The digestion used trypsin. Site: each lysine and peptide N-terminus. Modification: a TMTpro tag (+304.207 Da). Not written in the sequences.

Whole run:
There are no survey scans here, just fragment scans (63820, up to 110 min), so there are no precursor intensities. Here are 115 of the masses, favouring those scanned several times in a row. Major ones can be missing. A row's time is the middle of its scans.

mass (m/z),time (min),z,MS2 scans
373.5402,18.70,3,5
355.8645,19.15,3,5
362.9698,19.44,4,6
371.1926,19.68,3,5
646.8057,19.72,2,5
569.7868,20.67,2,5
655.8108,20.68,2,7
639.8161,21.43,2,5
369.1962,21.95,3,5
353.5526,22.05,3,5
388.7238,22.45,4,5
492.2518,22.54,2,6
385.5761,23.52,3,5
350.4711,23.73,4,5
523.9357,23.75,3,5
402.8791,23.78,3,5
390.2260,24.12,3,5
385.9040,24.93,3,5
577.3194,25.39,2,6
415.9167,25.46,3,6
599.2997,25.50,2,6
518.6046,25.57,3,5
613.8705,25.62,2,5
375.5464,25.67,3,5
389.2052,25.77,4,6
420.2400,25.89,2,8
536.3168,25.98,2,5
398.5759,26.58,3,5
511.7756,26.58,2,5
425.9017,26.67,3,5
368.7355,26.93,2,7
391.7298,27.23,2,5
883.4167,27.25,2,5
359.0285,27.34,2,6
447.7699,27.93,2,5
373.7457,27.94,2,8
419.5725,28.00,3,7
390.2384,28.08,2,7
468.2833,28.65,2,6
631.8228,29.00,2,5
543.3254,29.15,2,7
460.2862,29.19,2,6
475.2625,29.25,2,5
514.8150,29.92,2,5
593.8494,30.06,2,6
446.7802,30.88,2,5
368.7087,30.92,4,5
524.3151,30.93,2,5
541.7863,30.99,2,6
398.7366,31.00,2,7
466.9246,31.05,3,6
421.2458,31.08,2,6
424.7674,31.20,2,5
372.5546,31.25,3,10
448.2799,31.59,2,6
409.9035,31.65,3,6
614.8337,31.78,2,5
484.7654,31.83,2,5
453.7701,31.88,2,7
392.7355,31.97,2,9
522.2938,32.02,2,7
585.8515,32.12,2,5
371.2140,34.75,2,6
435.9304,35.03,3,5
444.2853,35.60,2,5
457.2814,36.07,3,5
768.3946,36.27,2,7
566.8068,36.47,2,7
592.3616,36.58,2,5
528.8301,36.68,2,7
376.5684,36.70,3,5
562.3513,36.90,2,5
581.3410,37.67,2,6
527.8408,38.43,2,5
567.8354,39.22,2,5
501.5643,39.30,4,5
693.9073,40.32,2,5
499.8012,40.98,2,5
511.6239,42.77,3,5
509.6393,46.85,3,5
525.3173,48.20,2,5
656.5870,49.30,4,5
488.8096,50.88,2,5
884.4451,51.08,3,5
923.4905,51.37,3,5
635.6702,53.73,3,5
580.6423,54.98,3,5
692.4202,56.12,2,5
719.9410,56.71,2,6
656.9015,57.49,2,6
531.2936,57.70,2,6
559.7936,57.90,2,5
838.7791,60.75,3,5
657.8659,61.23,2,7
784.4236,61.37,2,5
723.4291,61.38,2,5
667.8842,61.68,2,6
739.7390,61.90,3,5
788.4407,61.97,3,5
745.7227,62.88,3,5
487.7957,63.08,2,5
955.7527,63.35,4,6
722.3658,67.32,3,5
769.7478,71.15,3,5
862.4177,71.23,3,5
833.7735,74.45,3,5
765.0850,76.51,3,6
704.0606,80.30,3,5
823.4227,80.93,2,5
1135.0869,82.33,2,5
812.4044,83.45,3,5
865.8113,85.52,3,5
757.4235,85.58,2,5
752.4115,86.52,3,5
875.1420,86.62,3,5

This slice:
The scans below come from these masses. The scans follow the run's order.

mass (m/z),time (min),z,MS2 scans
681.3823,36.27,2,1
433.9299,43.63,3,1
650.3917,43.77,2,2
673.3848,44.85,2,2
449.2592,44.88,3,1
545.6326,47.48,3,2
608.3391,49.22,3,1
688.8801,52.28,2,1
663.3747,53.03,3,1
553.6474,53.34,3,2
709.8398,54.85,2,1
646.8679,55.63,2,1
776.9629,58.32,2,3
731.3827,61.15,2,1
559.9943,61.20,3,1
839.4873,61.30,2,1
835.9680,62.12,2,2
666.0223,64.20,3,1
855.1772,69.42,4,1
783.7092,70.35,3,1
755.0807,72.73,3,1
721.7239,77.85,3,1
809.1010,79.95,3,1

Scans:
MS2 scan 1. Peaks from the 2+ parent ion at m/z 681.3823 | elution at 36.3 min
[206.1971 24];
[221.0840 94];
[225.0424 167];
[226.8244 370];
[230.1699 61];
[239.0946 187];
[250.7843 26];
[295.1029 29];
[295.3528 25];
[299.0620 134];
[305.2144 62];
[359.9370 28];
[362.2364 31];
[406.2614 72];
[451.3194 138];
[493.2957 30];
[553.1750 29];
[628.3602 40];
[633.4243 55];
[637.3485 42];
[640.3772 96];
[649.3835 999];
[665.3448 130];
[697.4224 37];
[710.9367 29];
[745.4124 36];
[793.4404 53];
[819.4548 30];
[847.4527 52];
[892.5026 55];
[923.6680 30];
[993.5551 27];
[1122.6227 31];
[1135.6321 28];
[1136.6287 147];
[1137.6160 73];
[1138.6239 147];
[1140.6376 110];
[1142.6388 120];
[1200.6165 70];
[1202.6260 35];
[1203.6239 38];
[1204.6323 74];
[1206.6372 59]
Rank 1: TSGDM(+15.99)VK
P(correct): 90%
Peak labels:
y1 451.3194
y3 697.4224
b1 406.2614
b2 493.2957
b4 665.3448
y3-CH4SO 633.4243
y6-CH4SO 892.5026
b6-CH4SO 847.4527
a4 637.3485
prec-CH4SO 2+ 649.3835
cleaved tag 305.2144

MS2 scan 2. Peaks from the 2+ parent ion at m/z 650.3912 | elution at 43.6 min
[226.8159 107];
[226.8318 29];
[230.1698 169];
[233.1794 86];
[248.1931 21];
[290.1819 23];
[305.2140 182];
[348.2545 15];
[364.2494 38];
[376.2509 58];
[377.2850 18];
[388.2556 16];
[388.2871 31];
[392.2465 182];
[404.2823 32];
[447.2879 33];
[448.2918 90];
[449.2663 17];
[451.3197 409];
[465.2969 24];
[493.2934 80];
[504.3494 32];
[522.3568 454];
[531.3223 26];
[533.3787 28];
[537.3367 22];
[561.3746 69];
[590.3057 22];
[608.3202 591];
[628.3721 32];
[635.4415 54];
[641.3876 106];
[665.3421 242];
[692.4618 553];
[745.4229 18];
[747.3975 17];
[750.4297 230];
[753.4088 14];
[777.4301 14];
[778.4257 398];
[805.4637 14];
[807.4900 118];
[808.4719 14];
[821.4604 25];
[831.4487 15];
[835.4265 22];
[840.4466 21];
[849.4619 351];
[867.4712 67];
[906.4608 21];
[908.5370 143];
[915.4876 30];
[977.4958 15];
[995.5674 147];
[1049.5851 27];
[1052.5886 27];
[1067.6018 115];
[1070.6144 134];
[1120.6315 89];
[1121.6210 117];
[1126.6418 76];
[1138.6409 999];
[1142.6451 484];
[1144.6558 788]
Rank 1: STDGIAK
P(correct): 99%
Peak labels:
y1 451.3197
y2 522.3568
y3 635.4415
y4 692.4618
y5 807.4900
y6 908.5370
b1 392.2465
b2 493.2934
b3 608.3202
b4 665.3421
b5 778.4257
b6 849.4619
y2-H2O 504.3494
b3-H2O 590.3057
b6-H2O 831.4487
a1 364.2494
a2 465.2969
a5 750.4297
prec-H2O 2+ 641.3876
cleaved tag 305.2140

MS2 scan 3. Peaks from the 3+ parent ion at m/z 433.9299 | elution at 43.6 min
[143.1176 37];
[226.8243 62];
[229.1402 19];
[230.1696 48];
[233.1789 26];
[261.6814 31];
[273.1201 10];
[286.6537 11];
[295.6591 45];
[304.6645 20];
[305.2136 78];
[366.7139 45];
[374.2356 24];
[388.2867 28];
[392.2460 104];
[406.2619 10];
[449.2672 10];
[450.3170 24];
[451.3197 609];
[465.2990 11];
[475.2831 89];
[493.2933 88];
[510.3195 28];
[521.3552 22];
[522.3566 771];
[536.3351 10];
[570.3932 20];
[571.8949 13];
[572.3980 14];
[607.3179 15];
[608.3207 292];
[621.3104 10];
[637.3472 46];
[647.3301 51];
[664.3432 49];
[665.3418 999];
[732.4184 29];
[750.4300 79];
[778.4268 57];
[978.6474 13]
The same neutral mass as scan 2, at another charge and at about the same time. The peaks in common include that scan's b1, b2, b3, b4, b5, y1 and y2.
Rank 1: STDGIAK
P(correct): 99%
Peak labels:
y1 451.3197
y2 522.3566
y2 2+ 261.6814
b1 392.2460
b2 493.2933
b3 608.3207
b4 665.3418
b5 778.4268
b2-H2O 475.2831
b4-H2O 647.3301
a2 465.2990
a4 637.3472
a5 750.4300
cleaved tag 305.2136

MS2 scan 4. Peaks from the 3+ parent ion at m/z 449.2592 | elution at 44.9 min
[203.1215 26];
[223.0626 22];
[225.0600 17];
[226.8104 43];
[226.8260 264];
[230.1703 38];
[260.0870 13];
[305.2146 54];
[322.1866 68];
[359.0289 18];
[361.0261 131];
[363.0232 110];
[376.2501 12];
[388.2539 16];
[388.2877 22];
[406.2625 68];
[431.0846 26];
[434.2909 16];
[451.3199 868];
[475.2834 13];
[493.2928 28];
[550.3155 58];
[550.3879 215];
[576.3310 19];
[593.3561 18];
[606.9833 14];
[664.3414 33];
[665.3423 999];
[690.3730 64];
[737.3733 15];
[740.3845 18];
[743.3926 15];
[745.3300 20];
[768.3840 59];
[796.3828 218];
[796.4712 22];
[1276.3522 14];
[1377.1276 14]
Against scan 1, the neutral mass is about 15.99 Da lighter. Recurring here: that scan's b1, b2, b4 and y1.
Rank 1: TSGDMVK
P(correct): 99%
Peak labels:
y1 451.3199
y2 550.3879
b1 406.2625
b2 493.2928
b3 550.3155
b4 665.3423
b5 796.3828
y1-NH3 434.2909
b2-H2O 475.2834
a5 768.3840
SGD internal 260.0870
cleaved tag 305.2146

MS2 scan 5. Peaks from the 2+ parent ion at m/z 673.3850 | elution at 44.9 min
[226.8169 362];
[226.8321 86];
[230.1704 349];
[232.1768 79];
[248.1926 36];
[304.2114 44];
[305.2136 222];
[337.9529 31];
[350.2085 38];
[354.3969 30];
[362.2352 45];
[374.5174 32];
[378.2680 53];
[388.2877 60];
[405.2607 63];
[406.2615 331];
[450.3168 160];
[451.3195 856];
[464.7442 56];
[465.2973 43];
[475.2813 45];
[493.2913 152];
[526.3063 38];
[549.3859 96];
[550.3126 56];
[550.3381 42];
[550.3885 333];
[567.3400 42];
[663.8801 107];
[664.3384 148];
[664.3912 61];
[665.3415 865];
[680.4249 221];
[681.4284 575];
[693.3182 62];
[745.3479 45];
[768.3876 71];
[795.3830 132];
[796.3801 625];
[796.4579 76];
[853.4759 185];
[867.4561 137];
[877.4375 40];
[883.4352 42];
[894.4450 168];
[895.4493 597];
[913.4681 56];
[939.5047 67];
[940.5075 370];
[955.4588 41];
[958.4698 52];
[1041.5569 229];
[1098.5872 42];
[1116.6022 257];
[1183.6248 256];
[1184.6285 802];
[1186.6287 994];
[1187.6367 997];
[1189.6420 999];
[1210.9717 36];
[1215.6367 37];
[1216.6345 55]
The same neutral mass as scan 4, in a different charge state and at about the same time. The peaks in common include that scan's b1, b2, b3, b4, b5, y1 and y2.
Rank 1: TSGDMVK
P(correct): 99%
Peak labels:
y1 451.3195
y2 550.3885
y3 681.4284
y4 796.4579
y5 853.4759
y6 940.5075
b1 406.2615
b2 493.2913
b3 550.3126
b4 665.3415
b5 796.3801
b6 895.4493
b2-H2O 475.2813
b6-H2O 877.4375
a1 378.2680
a2 465.2973
a5 768.3876
a6 867.4561
cleaved tag 305.2136

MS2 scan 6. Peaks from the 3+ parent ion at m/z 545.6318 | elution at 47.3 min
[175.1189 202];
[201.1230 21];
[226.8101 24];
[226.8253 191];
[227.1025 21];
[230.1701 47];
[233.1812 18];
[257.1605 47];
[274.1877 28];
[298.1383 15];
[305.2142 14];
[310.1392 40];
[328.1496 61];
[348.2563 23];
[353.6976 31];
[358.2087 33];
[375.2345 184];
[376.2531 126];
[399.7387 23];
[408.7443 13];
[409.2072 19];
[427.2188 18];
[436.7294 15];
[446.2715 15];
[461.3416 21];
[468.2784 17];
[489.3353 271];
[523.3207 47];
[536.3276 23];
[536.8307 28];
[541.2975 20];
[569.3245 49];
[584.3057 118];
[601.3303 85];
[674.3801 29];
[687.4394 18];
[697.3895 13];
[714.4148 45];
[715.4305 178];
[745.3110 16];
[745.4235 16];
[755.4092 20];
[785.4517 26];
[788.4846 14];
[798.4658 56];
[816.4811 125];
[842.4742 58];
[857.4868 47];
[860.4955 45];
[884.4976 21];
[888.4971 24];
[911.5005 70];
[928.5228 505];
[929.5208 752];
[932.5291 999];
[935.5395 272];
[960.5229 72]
Rank 1: YTHSPAEVASLR
P(correct): 99%
Peak labels:
y1 175.1189
y3 375.2345
y4 446.2715
y6 674.3801
y7 745.4235
y8 842.4742
y11 2+ 584.3057
b1 468.2784
b2 569.3245
b3 2+ 353.6976
y3-NH3 358.2087
y9-H2O 911.5005
b5-H2O 2+ 436.7294
PAE internal 298.1383
cleaved tag 305.2142

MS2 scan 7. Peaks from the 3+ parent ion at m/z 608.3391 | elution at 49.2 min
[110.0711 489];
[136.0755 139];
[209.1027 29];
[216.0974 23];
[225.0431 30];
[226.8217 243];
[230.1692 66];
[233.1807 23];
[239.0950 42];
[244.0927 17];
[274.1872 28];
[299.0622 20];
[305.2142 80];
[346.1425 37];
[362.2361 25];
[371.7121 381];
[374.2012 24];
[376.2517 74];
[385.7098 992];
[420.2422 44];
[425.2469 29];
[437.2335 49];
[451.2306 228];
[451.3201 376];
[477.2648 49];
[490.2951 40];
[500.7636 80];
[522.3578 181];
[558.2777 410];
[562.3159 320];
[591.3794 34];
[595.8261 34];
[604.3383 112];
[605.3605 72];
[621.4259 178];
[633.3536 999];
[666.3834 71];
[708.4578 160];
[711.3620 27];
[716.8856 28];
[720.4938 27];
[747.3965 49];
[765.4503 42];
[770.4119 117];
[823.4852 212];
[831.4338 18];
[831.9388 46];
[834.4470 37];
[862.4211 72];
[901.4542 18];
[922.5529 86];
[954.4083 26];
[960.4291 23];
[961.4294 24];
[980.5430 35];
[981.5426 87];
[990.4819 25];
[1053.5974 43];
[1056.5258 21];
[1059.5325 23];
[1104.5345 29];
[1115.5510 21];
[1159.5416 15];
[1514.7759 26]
Rank 1: AGEAHMVDVSAK
P(correct): 99%
Peak labels:
y1 451.3201
y2 522.3578
y4 708.4578
y5 823.4852
y6 922.5529
y7 1053.5974
y8 2+ 595.8261
b1 376.2517
b3 562.3159
b4 633.3536
b5 770.4119
b5 2+ 385.7098
b6 901.4542
b6 2+ 451.2306
b7 2+ 500.7636
b8 1115.5510
b8 2+ 558.2777
y3-H2O 591.3794
a4 605.3605
AH internal 209.1027
MVD internal 346.1425
H immonium 110.0711
cleaved tag 305.2142

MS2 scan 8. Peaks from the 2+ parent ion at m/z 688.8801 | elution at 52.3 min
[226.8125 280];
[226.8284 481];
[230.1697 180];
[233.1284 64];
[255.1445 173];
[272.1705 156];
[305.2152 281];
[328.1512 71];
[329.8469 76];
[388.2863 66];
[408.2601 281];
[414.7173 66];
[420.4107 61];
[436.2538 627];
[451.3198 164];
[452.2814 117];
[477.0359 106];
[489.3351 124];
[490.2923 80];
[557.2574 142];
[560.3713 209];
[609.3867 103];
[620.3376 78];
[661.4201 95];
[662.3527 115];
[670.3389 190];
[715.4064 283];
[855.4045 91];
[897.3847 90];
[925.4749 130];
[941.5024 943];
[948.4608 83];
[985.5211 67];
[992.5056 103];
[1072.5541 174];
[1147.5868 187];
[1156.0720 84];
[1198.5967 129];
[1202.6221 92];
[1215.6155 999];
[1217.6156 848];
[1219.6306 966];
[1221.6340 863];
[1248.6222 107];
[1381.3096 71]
Rank 1: MPETTQIPR
P(correct): 98%
Peak labels:
y2 272.1705
y6 715.4064
y8 941.5024
b1 436.2538
b3 662.3527
b6 992.5056
y2-NH3 255.1445
a1 408.2601
PET internal 328.1512
PETTQ internal 557.2574
PETTQI internal 670.3389
cleaved tag 305.2152

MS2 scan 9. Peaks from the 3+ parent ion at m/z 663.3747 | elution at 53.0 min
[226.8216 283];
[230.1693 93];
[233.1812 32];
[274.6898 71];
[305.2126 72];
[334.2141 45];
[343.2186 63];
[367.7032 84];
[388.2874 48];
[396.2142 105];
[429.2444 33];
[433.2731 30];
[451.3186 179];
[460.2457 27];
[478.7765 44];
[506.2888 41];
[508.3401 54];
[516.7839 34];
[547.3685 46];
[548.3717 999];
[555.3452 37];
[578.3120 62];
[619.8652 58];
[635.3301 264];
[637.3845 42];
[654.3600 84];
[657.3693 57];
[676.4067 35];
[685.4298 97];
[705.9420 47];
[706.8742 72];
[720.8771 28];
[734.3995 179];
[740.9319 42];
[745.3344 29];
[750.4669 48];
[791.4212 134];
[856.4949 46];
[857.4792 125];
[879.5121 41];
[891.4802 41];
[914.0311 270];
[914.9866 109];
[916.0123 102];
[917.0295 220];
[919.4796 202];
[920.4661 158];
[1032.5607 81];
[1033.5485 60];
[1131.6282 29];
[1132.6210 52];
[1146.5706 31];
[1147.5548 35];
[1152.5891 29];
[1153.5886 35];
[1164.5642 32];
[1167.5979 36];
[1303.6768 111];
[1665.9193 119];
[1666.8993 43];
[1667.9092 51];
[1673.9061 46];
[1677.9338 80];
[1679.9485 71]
Rank 1: GGSEVGQLVGN(+0.98)HPK
P(correct): 98%
Peak labels:
y1 451.3186
y2 548.3717
y2 2+ 274.6898
y3 685.4298
y3 2+ 343.2186
y5 857.4792
y5 2+ 429.2444
y6 2+ 478.7765
b3 506.2888
b4 635.3301
b5 734.3995
b6 791.4212
b7 919.4796
b8 1032.5607
b9 1131.6282
b11 1303.6768
b12 2+ 720.8771
a7 891.4802
prec-H2O 3+ 657.3693
cleaved tag 305.2126

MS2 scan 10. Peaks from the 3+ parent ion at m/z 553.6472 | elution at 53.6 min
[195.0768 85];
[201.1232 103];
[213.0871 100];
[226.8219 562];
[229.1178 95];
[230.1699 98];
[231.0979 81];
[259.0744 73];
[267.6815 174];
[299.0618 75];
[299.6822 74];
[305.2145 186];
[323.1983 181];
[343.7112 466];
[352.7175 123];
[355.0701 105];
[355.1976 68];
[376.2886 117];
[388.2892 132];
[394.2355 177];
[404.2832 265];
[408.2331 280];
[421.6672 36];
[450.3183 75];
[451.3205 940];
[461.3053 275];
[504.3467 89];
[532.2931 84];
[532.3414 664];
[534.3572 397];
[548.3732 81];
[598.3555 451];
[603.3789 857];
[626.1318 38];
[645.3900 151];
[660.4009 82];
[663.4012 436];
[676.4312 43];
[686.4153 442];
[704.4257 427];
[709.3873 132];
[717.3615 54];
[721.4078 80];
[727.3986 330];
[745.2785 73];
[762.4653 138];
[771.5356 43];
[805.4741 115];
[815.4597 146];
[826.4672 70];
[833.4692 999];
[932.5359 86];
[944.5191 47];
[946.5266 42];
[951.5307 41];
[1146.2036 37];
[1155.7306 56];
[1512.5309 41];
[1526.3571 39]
Rank 1: VGAATEVEM(+15.99)K
P(correct): 99%
Peak labels:
y1 451.3205
y2 598.3555
y2 2+ 299.6822
y3 727.3986
y4 826.4672
b1 404.2832
b2 461.3053
b3 532.3414
b4 603.3789
b5 704.4257
b6 833.4692
b7 932.5359
y2-CH4SO 534.3572
y2-CH4SO 2+ 267.6815
y3-CH4SO 663.4012
y3-H2O 709.3873
y3-H2O 2+ 355.1976
y4-CH4SO 762.4653
b5-H2O 686.4153
b6-H2O 815.4597
a1 376.2886
a3 504.3467
a5 676.4312
a6 805.4741
EV-CO internal 201.1232
TE-H2O internal 213.0871
EV internal 229.1178
TE internal 231.0979
cleaved tag 305.2145

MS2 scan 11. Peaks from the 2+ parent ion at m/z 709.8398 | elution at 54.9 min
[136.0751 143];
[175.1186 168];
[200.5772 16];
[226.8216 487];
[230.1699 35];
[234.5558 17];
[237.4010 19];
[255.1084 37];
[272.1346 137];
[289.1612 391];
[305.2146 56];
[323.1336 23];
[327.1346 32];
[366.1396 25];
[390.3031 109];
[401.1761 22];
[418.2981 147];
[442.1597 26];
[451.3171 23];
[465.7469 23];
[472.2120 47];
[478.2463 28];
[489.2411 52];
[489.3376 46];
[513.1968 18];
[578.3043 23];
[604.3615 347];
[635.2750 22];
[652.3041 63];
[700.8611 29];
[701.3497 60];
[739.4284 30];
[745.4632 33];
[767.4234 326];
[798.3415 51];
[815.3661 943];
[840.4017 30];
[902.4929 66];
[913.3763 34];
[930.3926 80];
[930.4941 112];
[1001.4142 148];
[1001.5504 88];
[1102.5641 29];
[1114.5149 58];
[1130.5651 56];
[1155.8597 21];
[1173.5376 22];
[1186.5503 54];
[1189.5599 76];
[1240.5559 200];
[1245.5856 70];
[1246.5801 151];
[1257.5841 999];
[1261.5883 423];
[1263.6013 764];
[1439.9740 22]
Rank 1: not identified
Seems to contain ions of: LADYYAENR [z=2] - y1 175.1186, y2 289.1612, y4 489.2411, b2 489.3376, b3 604.3615, y5 652.3041, b4 767.4234, y6 815.3661, y7 930.3926, b5 930.4941, b7 1130.5651

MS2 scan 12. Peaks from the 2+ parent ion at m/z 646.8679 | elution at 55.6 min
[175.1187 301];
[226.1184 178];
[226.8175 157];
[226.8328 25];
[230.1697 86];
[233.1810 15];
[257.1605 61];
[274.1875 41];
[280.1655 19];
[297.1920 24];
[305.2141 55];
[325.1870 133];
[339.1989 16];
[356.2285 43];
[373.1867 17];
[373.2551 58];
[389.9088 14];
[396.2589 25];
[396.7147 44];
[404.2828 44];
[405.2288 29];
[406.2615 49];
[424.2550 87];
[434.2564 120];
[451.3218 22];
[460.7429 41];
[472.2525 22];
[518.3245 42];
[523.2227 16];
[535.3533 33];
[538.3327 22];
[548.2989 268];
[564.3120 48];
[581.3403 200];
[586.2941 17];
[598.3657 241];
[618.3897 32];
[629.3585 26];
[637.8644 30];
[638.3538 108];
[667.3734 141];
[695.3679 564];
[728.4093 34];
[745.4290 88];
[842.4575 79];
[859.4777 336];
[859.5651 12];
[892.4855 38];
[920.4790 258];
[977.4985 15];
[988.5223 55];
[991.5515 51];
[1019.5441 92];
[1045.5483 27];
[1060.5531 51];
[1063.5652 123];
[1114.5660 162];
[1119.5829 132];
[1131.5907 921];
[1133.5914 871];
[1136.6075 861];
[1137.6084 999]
Rank 1: ENFPQVVR
P(correct): 99%
Peak labels:
y1 175.1187
y2 274.1875
y3 373.2551
y5 598.3657
y6 745.4290
y7 859.4777
b1 434.2564
b2 548.2989
b3 695.3679
b5 920.4790
b6 1019.5441
y2-NH3 257.1605
y3-NH3 356.2285
y5-NH3 581.3403
y6-NH3 728.4093
y7-NH3 842.4575
a1 406.2615
a3 667.3734
a5 892.4855
a6 991.5515
prec-H2O 2+ 637.8644
prec-NH3 2+ 638.3538
PQV internal 325.1870
FPQ internal 373.1867
PQVV internal 424.2550
FPQV internal 472.2525
cleaved tag 305.2141

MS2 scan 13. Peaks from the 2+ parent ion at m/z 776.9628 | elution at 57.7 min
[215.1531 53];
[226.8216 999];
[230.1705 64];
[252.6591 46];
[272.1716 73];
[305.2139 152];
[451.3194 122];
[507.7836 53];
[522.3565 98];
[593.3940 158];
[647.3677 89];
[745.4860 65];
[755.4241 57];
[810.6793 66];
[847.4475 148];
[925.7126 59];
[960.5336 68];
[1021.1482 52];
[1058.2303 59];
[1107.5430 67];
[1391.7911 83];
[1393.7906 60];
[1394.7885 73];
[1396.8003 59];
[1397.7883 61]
Rank 1: LNDEAIAAK
P(correct): 99%
Peak labels:
y1 451.3194
y2 522.3565
y3 593.3940
b3 647.3677
b5 847.4475
b6 960.5336
cleaved tag 305.2139

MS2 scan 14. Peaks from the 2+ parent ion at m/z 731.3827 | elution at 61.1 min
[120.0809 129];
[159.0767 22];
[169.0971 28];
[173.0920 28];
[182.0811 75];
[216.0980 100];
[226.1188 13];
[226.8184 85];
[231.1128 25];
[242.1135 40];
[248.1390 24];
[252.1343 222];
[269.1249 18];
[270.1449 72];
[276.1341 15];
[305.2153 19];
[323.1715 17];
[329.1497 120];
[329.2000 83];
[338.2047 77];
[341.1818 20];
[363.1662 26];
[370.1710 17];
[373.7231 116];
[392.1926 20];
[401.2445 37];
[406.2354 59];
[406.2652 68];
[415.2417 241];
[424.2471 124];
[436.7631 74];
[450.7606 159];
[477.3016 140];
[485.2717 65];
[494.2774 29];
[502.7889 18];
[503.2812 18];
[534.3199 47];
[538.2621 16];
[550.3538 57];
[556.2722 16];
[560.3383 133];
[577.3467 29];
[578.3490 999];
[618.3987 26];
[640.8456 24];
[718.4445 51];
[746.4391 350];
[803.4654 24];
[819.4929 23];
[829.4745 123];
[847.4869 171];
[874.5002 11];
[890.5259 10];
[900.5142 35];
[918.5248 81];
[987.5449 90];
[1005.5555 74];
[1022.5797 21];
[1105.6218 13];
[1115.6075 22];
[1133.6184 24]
Rank 1: TATPATASQFY
P(correct): 99%
Peak labels:
y1 182.0811
y2 329.1497
b1 406.2652
b2 477.3016
b3 578.3490
b5 746.4391
b6 847.4869
b7 918.5248
b8 1005.5555
b9 1133.6184
b3-H2O 560.3383
b6-H2O 829.4745
b7-H2O 900.5142
b8-H2O 987.5449
b9-H2O 1115.6075
a3 550.3538
a5 718.4445
a6 819.4929
a7 890.5259
a9 1105.6218
AS internal 159.0767
PA internal 169.0971
AT internal 173.0920
SQ internal 216.0980
QF-CO internal 248.1390
ATP-H2O internal 252.1343
ATP internal 270.1449
QF internal 276.1341
ATPA internal 341.1818
SQF internal 363.1662
PATASQ internal 556.2722
F immonium 120.0809
cleaved tag 305.2153

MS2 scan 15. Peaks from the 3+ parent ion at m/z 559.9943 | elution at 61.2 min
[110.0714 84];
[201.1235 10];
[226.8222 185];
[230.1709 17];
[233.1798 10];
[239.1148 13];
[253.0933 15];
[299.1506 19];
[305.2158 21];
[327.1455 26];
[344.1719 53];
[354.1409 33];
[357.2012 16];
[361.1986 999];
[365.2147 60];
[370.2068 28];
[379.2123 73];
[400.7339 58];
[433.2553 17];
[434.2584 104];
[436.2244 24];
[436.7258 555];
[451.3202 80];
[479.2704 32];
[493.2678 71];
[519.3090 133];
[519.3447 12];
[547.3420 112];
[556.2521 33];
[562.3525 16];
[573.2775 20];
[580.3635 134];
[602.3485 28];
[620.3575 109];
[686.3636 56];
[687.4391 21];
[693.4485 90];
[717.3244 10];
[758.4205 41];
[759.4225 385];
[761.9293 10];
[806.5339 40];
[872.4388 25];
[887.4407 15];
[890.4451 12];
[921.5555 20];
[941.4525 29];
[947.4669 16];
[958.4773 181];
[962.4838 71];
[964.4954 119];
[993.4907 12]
Rank 1: VDTHDLLEK
P(correct): 99%
Peak labels:
y1 451.3202
y2 580.3635
y3 693.4485
y4 806.5339
y5 921.5555
b2 519.3090
b3 620.3575
b4 2+ 379.2123
b5 872.4388
b5 2+ 436.7258
b6 2+ 493.2678
y2-H2O 562.3525
b3-H2O 602.3485
b4-H2O 2+ 370.2068
DTH internal 354.1409
H immonium 110.0714
cleaved tag 305.2158

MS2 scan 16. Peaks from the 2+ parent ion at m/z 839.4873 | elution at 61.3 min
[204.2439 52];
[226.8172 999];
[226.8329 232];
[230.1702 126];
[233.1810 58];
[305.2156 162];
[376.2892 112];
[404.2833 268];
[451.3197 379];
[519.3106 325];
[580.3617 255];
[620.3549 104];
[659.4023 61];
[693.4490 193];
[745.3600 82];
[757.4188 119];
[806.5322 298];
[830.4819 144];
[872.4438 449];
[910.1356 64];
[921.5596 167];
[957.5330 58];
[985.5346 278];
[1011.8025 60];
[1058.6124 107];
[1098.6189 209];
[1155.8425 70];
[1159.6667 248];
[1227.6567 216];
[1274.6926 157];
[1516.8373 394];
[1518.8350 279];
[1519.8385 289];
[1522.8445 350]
The same neutral mass as scan 15, in a different charge state and at about the same time. The peaks in common include that scan's b2, b3, b5, y1, y2, y3, y4 and y5.
Rank 1: VDTHDLLEK
P(correct): 99%
Peak labels:
y1 451.3197
y2 580.3617
y3 693.4490
y4 806.5322
y5 921.5596
y6 1058.6124
y7 1159.6667
y8 1274.6926
b1 404.2833
b2 519.3106
b3 620.3549
b4 757.4188
b5 872.4438
b6 985.5346
b7 1098.6189
b8 1227.6567
a1 376.2892
a6 957.5330
prec-H2O 2+ 830.4819
cleaved tag 305.2156

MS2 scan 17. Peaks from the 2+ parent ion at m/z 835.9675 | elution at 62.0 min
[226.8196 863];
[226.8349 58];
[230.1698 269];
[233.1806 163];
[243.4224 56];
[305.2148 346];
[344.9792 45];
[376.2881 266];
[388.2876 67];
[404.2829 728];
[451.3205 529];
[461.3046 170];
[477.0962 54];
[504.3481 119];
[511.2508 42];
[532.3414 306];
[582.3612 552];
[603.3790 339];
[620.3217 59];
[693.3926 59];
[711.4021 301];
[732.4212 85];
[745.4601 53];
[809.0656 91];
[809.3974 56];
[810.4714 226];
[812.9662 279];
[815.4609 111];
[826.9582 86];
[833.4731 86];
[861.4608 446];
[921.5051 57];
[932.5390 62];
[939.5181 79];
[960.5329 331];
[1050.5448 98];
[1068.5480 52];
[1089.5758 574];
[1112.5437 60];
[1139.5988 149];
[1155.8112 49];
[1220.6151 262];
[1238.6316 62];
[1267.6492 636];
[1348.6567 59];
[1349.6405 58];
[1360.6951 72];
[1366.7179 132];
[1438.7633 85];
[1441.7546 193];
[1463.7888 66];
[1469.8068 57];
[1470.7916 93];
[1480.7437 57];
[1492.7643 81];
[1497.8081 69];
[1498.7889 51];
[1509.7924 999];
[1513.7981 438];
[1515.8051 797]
Relative to scan 10, the neutral mass is about 12.00 Da heavier. Shared peaks include that scan's b1, b2, b3, b4 and y1.
Rank 1: VGAAT(+27.99)EVEMK
P(correct): 90%
Peak labels:
y1 451.3205
y2 582.3612
y3 711.4021
y4 810.4714
y5 939.5181
y6 1068.5480
y7 1139.5988
y9 1267.6492
b1 404.2829
b2 461.3046
b3 532.3414
b4 603.3790
b5 732.4212
b6 861.4608
b7 960.5329
b8 1089.5758
b9 1220.6151
y3-H2O 693.3926
y5-H2O 921.5051
y6-H2O 1050.5448
a1 376.2881
a3 504.3481
a6 833.4731
a7 932.5390
prec-H2O 2+ 826.9582
cleaved tag 305.2148

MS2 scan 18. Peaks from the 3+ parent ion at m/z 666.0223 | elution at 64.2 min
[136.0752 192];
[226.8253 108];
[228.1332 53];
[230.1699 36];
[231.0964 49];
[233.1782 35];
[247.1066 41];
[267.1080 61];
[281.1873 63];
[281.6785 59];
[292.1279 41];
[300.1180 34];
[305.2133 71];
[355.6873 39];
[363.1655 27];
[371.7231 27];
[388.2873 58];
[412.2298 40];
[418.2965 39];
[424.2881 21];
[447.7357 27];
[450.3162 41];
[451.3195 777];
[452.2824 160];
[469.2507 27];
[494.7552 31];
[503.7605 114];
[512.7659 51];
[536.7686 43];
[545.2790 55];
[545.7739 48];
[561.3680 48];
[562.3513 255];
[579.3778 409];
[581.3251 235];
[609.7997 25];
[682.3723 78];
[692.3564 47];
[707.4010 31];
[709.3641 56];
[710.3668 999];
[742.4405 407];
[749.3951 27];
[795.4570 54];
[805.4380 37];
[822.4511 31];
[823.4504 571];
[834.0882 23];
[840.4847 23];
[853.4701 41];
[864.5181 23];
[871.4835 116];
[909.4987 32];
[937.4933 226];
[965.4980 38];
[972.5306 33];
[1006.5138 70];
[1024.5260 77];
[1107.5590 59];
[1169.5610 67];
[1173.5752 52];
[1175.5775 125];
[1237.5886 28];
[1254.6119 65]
Rank 1: FEELNSTEYQK
P(correct): 99%
Peak labels:
y1 451.3195
y2 579.3778
y3 742.4405
y3 2+ 371.7231
y4 871.4835
y5 972.5306
b1 452.2824
b2 581.3251
b3 710.3668
b4 823.4504
b5 937.4933
b6 1024.5260
b8 1254.6119
y2-H2O 561.3680
y2-NH3 562.3513
y2-NH3 2+ 281.6785
y4-H2O 853.4701
b3-H2O 692.3564
b4-H2O 805.4380
b6-H2O 1006.5138
b7-H2O 1107.5590
b8-NH3 1237.5886
a1 424.2881
a3 682.3723
a4 795.4570
a5 909.4987
LN internal 228.1332
TE internal 231.0964
YQ internal 292.1279
Y immonium 136.0752
cleaved tag 305.2133

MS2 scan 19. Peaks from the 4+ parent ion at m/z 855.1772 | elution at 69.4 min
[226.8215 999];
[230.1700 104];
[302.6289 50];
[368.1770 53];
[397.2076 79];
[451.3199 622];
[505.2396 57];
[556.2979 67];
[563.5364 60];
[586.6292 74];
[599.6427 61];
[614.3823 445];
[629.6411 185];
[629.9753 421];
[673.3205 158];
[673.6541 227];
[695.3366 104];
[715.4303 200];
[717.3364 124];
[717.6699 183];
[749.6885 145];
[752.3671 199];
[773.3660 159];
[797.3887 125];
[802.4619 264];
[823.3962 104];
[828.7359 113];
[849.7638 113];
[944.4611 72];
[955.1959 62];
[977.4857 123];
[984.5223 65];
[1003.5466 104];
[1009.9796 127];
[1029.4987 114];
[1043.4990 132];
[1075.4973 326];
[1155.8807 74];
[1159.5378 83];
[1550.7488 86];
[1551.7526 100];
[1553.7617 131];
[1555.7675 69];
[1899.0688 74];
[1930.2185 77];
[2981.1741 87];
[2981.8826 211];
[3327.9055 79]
Rank 1: QM(+15.99)DQWVELNRHEMMPAVEASTYK
P(correct): 90%
Peak labels:
y1 451.3199
y2 614.3823
y3 715.4303
y4 802.4619
y14 2+ 977.4857
b3 695.3366
b4 823.3962
b11 3+ 586.6292
b12 3+ 629.6411
b13 3+ 673.3205
y6-H2O 984.5223
PAVE internal 397.2076
b13 3+ isotope 673.6541

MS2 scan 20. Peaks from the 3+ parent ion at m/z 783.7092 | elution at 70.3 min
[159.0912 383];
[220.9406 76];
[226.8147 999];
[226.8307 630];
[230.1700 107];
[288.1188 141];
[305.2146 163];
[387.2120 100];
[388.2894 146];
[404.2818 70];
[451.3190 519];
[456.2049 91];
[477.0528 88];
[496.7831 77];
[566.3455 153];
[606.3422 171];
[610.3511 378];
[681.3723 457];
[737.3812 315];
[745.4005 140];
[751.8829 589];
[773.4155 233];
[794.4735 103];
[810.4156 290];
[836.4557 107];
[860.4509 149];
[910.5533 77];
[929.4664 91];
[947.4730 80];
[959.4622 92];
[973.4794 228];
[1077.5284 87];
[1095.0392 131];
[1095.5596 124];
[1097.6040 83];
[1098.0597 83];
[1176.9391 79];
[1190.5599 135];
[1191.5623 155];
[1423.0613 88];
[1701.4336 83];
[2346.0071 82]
Rank 1: TGFYSSENWYEDDK
P(correct): 99%
Peak labels:
y1 451.3190
y2 566.3455
y3 681.3723
y4 810.4156
y5 973.4794
b3 610.3511
b4 773.4155
b5 860.4509
b6 947.4730
b8 1190.5599
b6-H2O 929.4664
W immonium 159.0912
cleaved tag 305.2146
b8 isotope 1191.5623

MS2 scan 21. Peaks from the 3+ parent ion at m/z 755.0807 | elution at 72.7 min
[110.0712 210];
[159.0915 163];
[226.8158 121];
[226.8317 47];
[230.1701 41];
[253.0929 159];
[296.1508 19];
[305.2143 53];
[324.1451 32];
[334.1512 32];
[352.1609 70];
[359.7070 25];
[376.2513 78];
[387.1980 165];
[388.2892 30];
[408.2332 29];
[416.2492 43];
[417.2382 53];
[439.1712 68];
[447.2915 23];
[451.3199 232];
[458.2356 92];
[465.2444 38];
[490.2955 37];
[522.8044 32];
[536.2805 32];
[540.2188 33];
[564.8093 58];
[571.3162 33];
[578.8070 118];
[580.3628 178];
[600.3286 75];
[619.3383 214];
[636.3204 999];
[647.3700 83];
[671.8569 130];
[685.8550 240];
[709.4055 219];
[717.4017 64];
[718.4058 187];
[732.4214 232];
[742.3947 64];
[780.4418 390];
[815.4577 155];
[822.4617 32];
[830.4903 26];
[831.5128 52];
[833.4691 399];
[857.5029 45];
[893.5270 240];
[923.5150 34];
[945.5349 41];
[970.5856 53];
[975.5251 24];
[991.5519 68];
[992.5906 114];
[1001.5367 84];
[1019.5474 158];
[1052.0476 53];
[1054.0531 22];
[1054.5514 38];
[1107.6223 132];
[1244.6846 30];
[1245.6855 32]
Rank 1: ANELTWHDVLAEEK
P(correct): 99%
Peak labels:
y1 451.3199
y2 580.3628
y3 709.4055
y4 780.4418
y5 893.5270
y6 992.5906
y7 1107.6223
y8 1244.6846
b1 376.2513
b2 490.2955
b3 619.3383
b4 732.4214
b5 833.4691
b6 1019.5474
b7 2+ 578.8070
b8 2+ 636.3204
b9 2+ 685.8550
b10 2+ 742.3947
b5-H2O 815.4577
b6-H2O 1001.5367
a6 991.5519
HD internal 253.0929
WH-CO internal 296.1508
WH internal 324.1451
HDV internal 352.1609
WHD internal 439.1712
HDVL internal 465.2444
TWHD internal 540.2188
H immonium 110.0712
W immonium 159.0915
cleaved tag 305.2143
y8 isotope 1245.6855

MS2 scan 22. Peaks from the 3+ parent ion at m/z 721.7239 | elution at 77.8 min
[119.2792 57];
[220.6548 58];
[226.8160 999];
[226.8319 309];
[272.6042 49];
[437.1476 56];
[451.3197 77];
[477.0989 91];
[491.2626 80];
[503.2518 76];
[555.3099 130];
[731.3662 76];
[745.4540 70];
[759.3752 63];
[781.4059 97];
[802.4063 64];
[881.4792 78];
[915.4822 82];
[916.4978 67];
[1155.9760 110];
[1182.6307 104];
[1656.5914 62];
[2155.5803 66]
Rank 1: SYPEVTPAVLAVEAEQR
P(correct): 90%
Peak labels:
y4 503.2518
y6 731.3662
y7 802.4063
y8 915.4822
y11 1182.6307
b2 555.3099
b4 781.4059

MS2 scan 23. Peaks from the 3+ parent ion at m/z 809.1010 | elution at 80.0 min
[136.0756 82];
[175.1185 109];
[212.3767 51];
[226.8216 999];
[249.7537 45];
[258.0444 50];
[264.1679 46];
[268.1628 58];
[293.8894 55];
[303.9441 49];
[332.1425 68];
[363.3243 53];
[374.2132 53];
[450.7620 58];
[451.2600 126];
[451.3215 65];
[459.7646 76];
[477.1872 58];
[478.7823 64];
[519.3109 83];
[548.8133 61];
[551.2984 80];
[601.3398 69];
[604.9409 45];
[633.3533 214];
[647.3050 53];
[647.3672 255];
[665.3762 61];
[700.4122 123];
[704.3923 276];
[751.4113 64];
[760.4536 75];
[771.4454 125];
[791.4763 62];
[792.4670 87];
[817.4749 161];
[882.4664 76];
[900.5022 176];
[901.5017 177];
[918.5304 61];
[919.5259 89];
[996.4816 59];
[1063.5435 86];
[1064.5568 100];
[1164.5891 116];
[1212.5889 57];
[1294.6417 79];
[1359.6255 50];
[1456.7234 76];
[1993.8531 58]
Rank 1: VN(+0.98)QIGTLTETYEAVNLAQR
P(correct): 95%
Peak labels:
y1 175.1185
y3 374.2132
y5 601.3398
y6 700.4122
y7 771.4454
y8 900.5022
y9 1063.5435
y10 1164.5891
b2 519.3109
b3 647.3672
b4 760.4536
b5 817.4749
b6 918.5304
y8-H2O 882.4664
b6-NH3 901.5017
TET internal 332.1425
Y immonium 136.0756

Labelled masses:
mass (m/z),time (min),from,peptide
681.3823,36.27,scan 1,TSGDM(+15.99)VK
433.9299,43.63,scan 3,STDGIAK
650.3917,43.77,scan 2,STDGIAK
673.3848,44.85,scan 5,TSGDMVK
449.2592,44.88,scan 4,TSGDMVK
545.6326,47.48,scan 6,YTHSPAEVASLR
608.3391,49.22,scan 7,AGEAHMVDVSAK
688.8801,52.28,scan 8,MPETTQIPR
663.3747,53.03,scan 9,GGSEVGQLVGN(+0.98)HPK
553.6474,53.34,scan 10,VGAATEVEM(+15.99)K
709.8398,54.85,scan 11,unknown
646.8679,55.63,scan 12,ENFPQVVR
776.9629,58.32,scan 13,LNDEAIAAK
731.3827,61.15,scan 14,TATPATASQFY
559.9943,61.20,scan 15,VDTHDLLEK
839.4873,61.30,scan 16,VDTHDLLEK
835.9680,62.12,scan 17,VGAAT(+27.99)EVEMK
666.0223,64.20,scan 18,FEELNSTEYQK
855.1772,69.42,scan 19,QM(+15.99)DQWVELNRHEMMPAVEASTYK
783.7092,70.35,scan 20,TGFYSSENWYEDDK
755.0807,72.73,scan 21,ANELTWHDVLAEEK
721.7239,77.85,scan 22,SYPEVTPAVLAVEAEQR
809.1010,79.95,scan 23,VN(+0.98)QIGTLTETYEAVNLAQR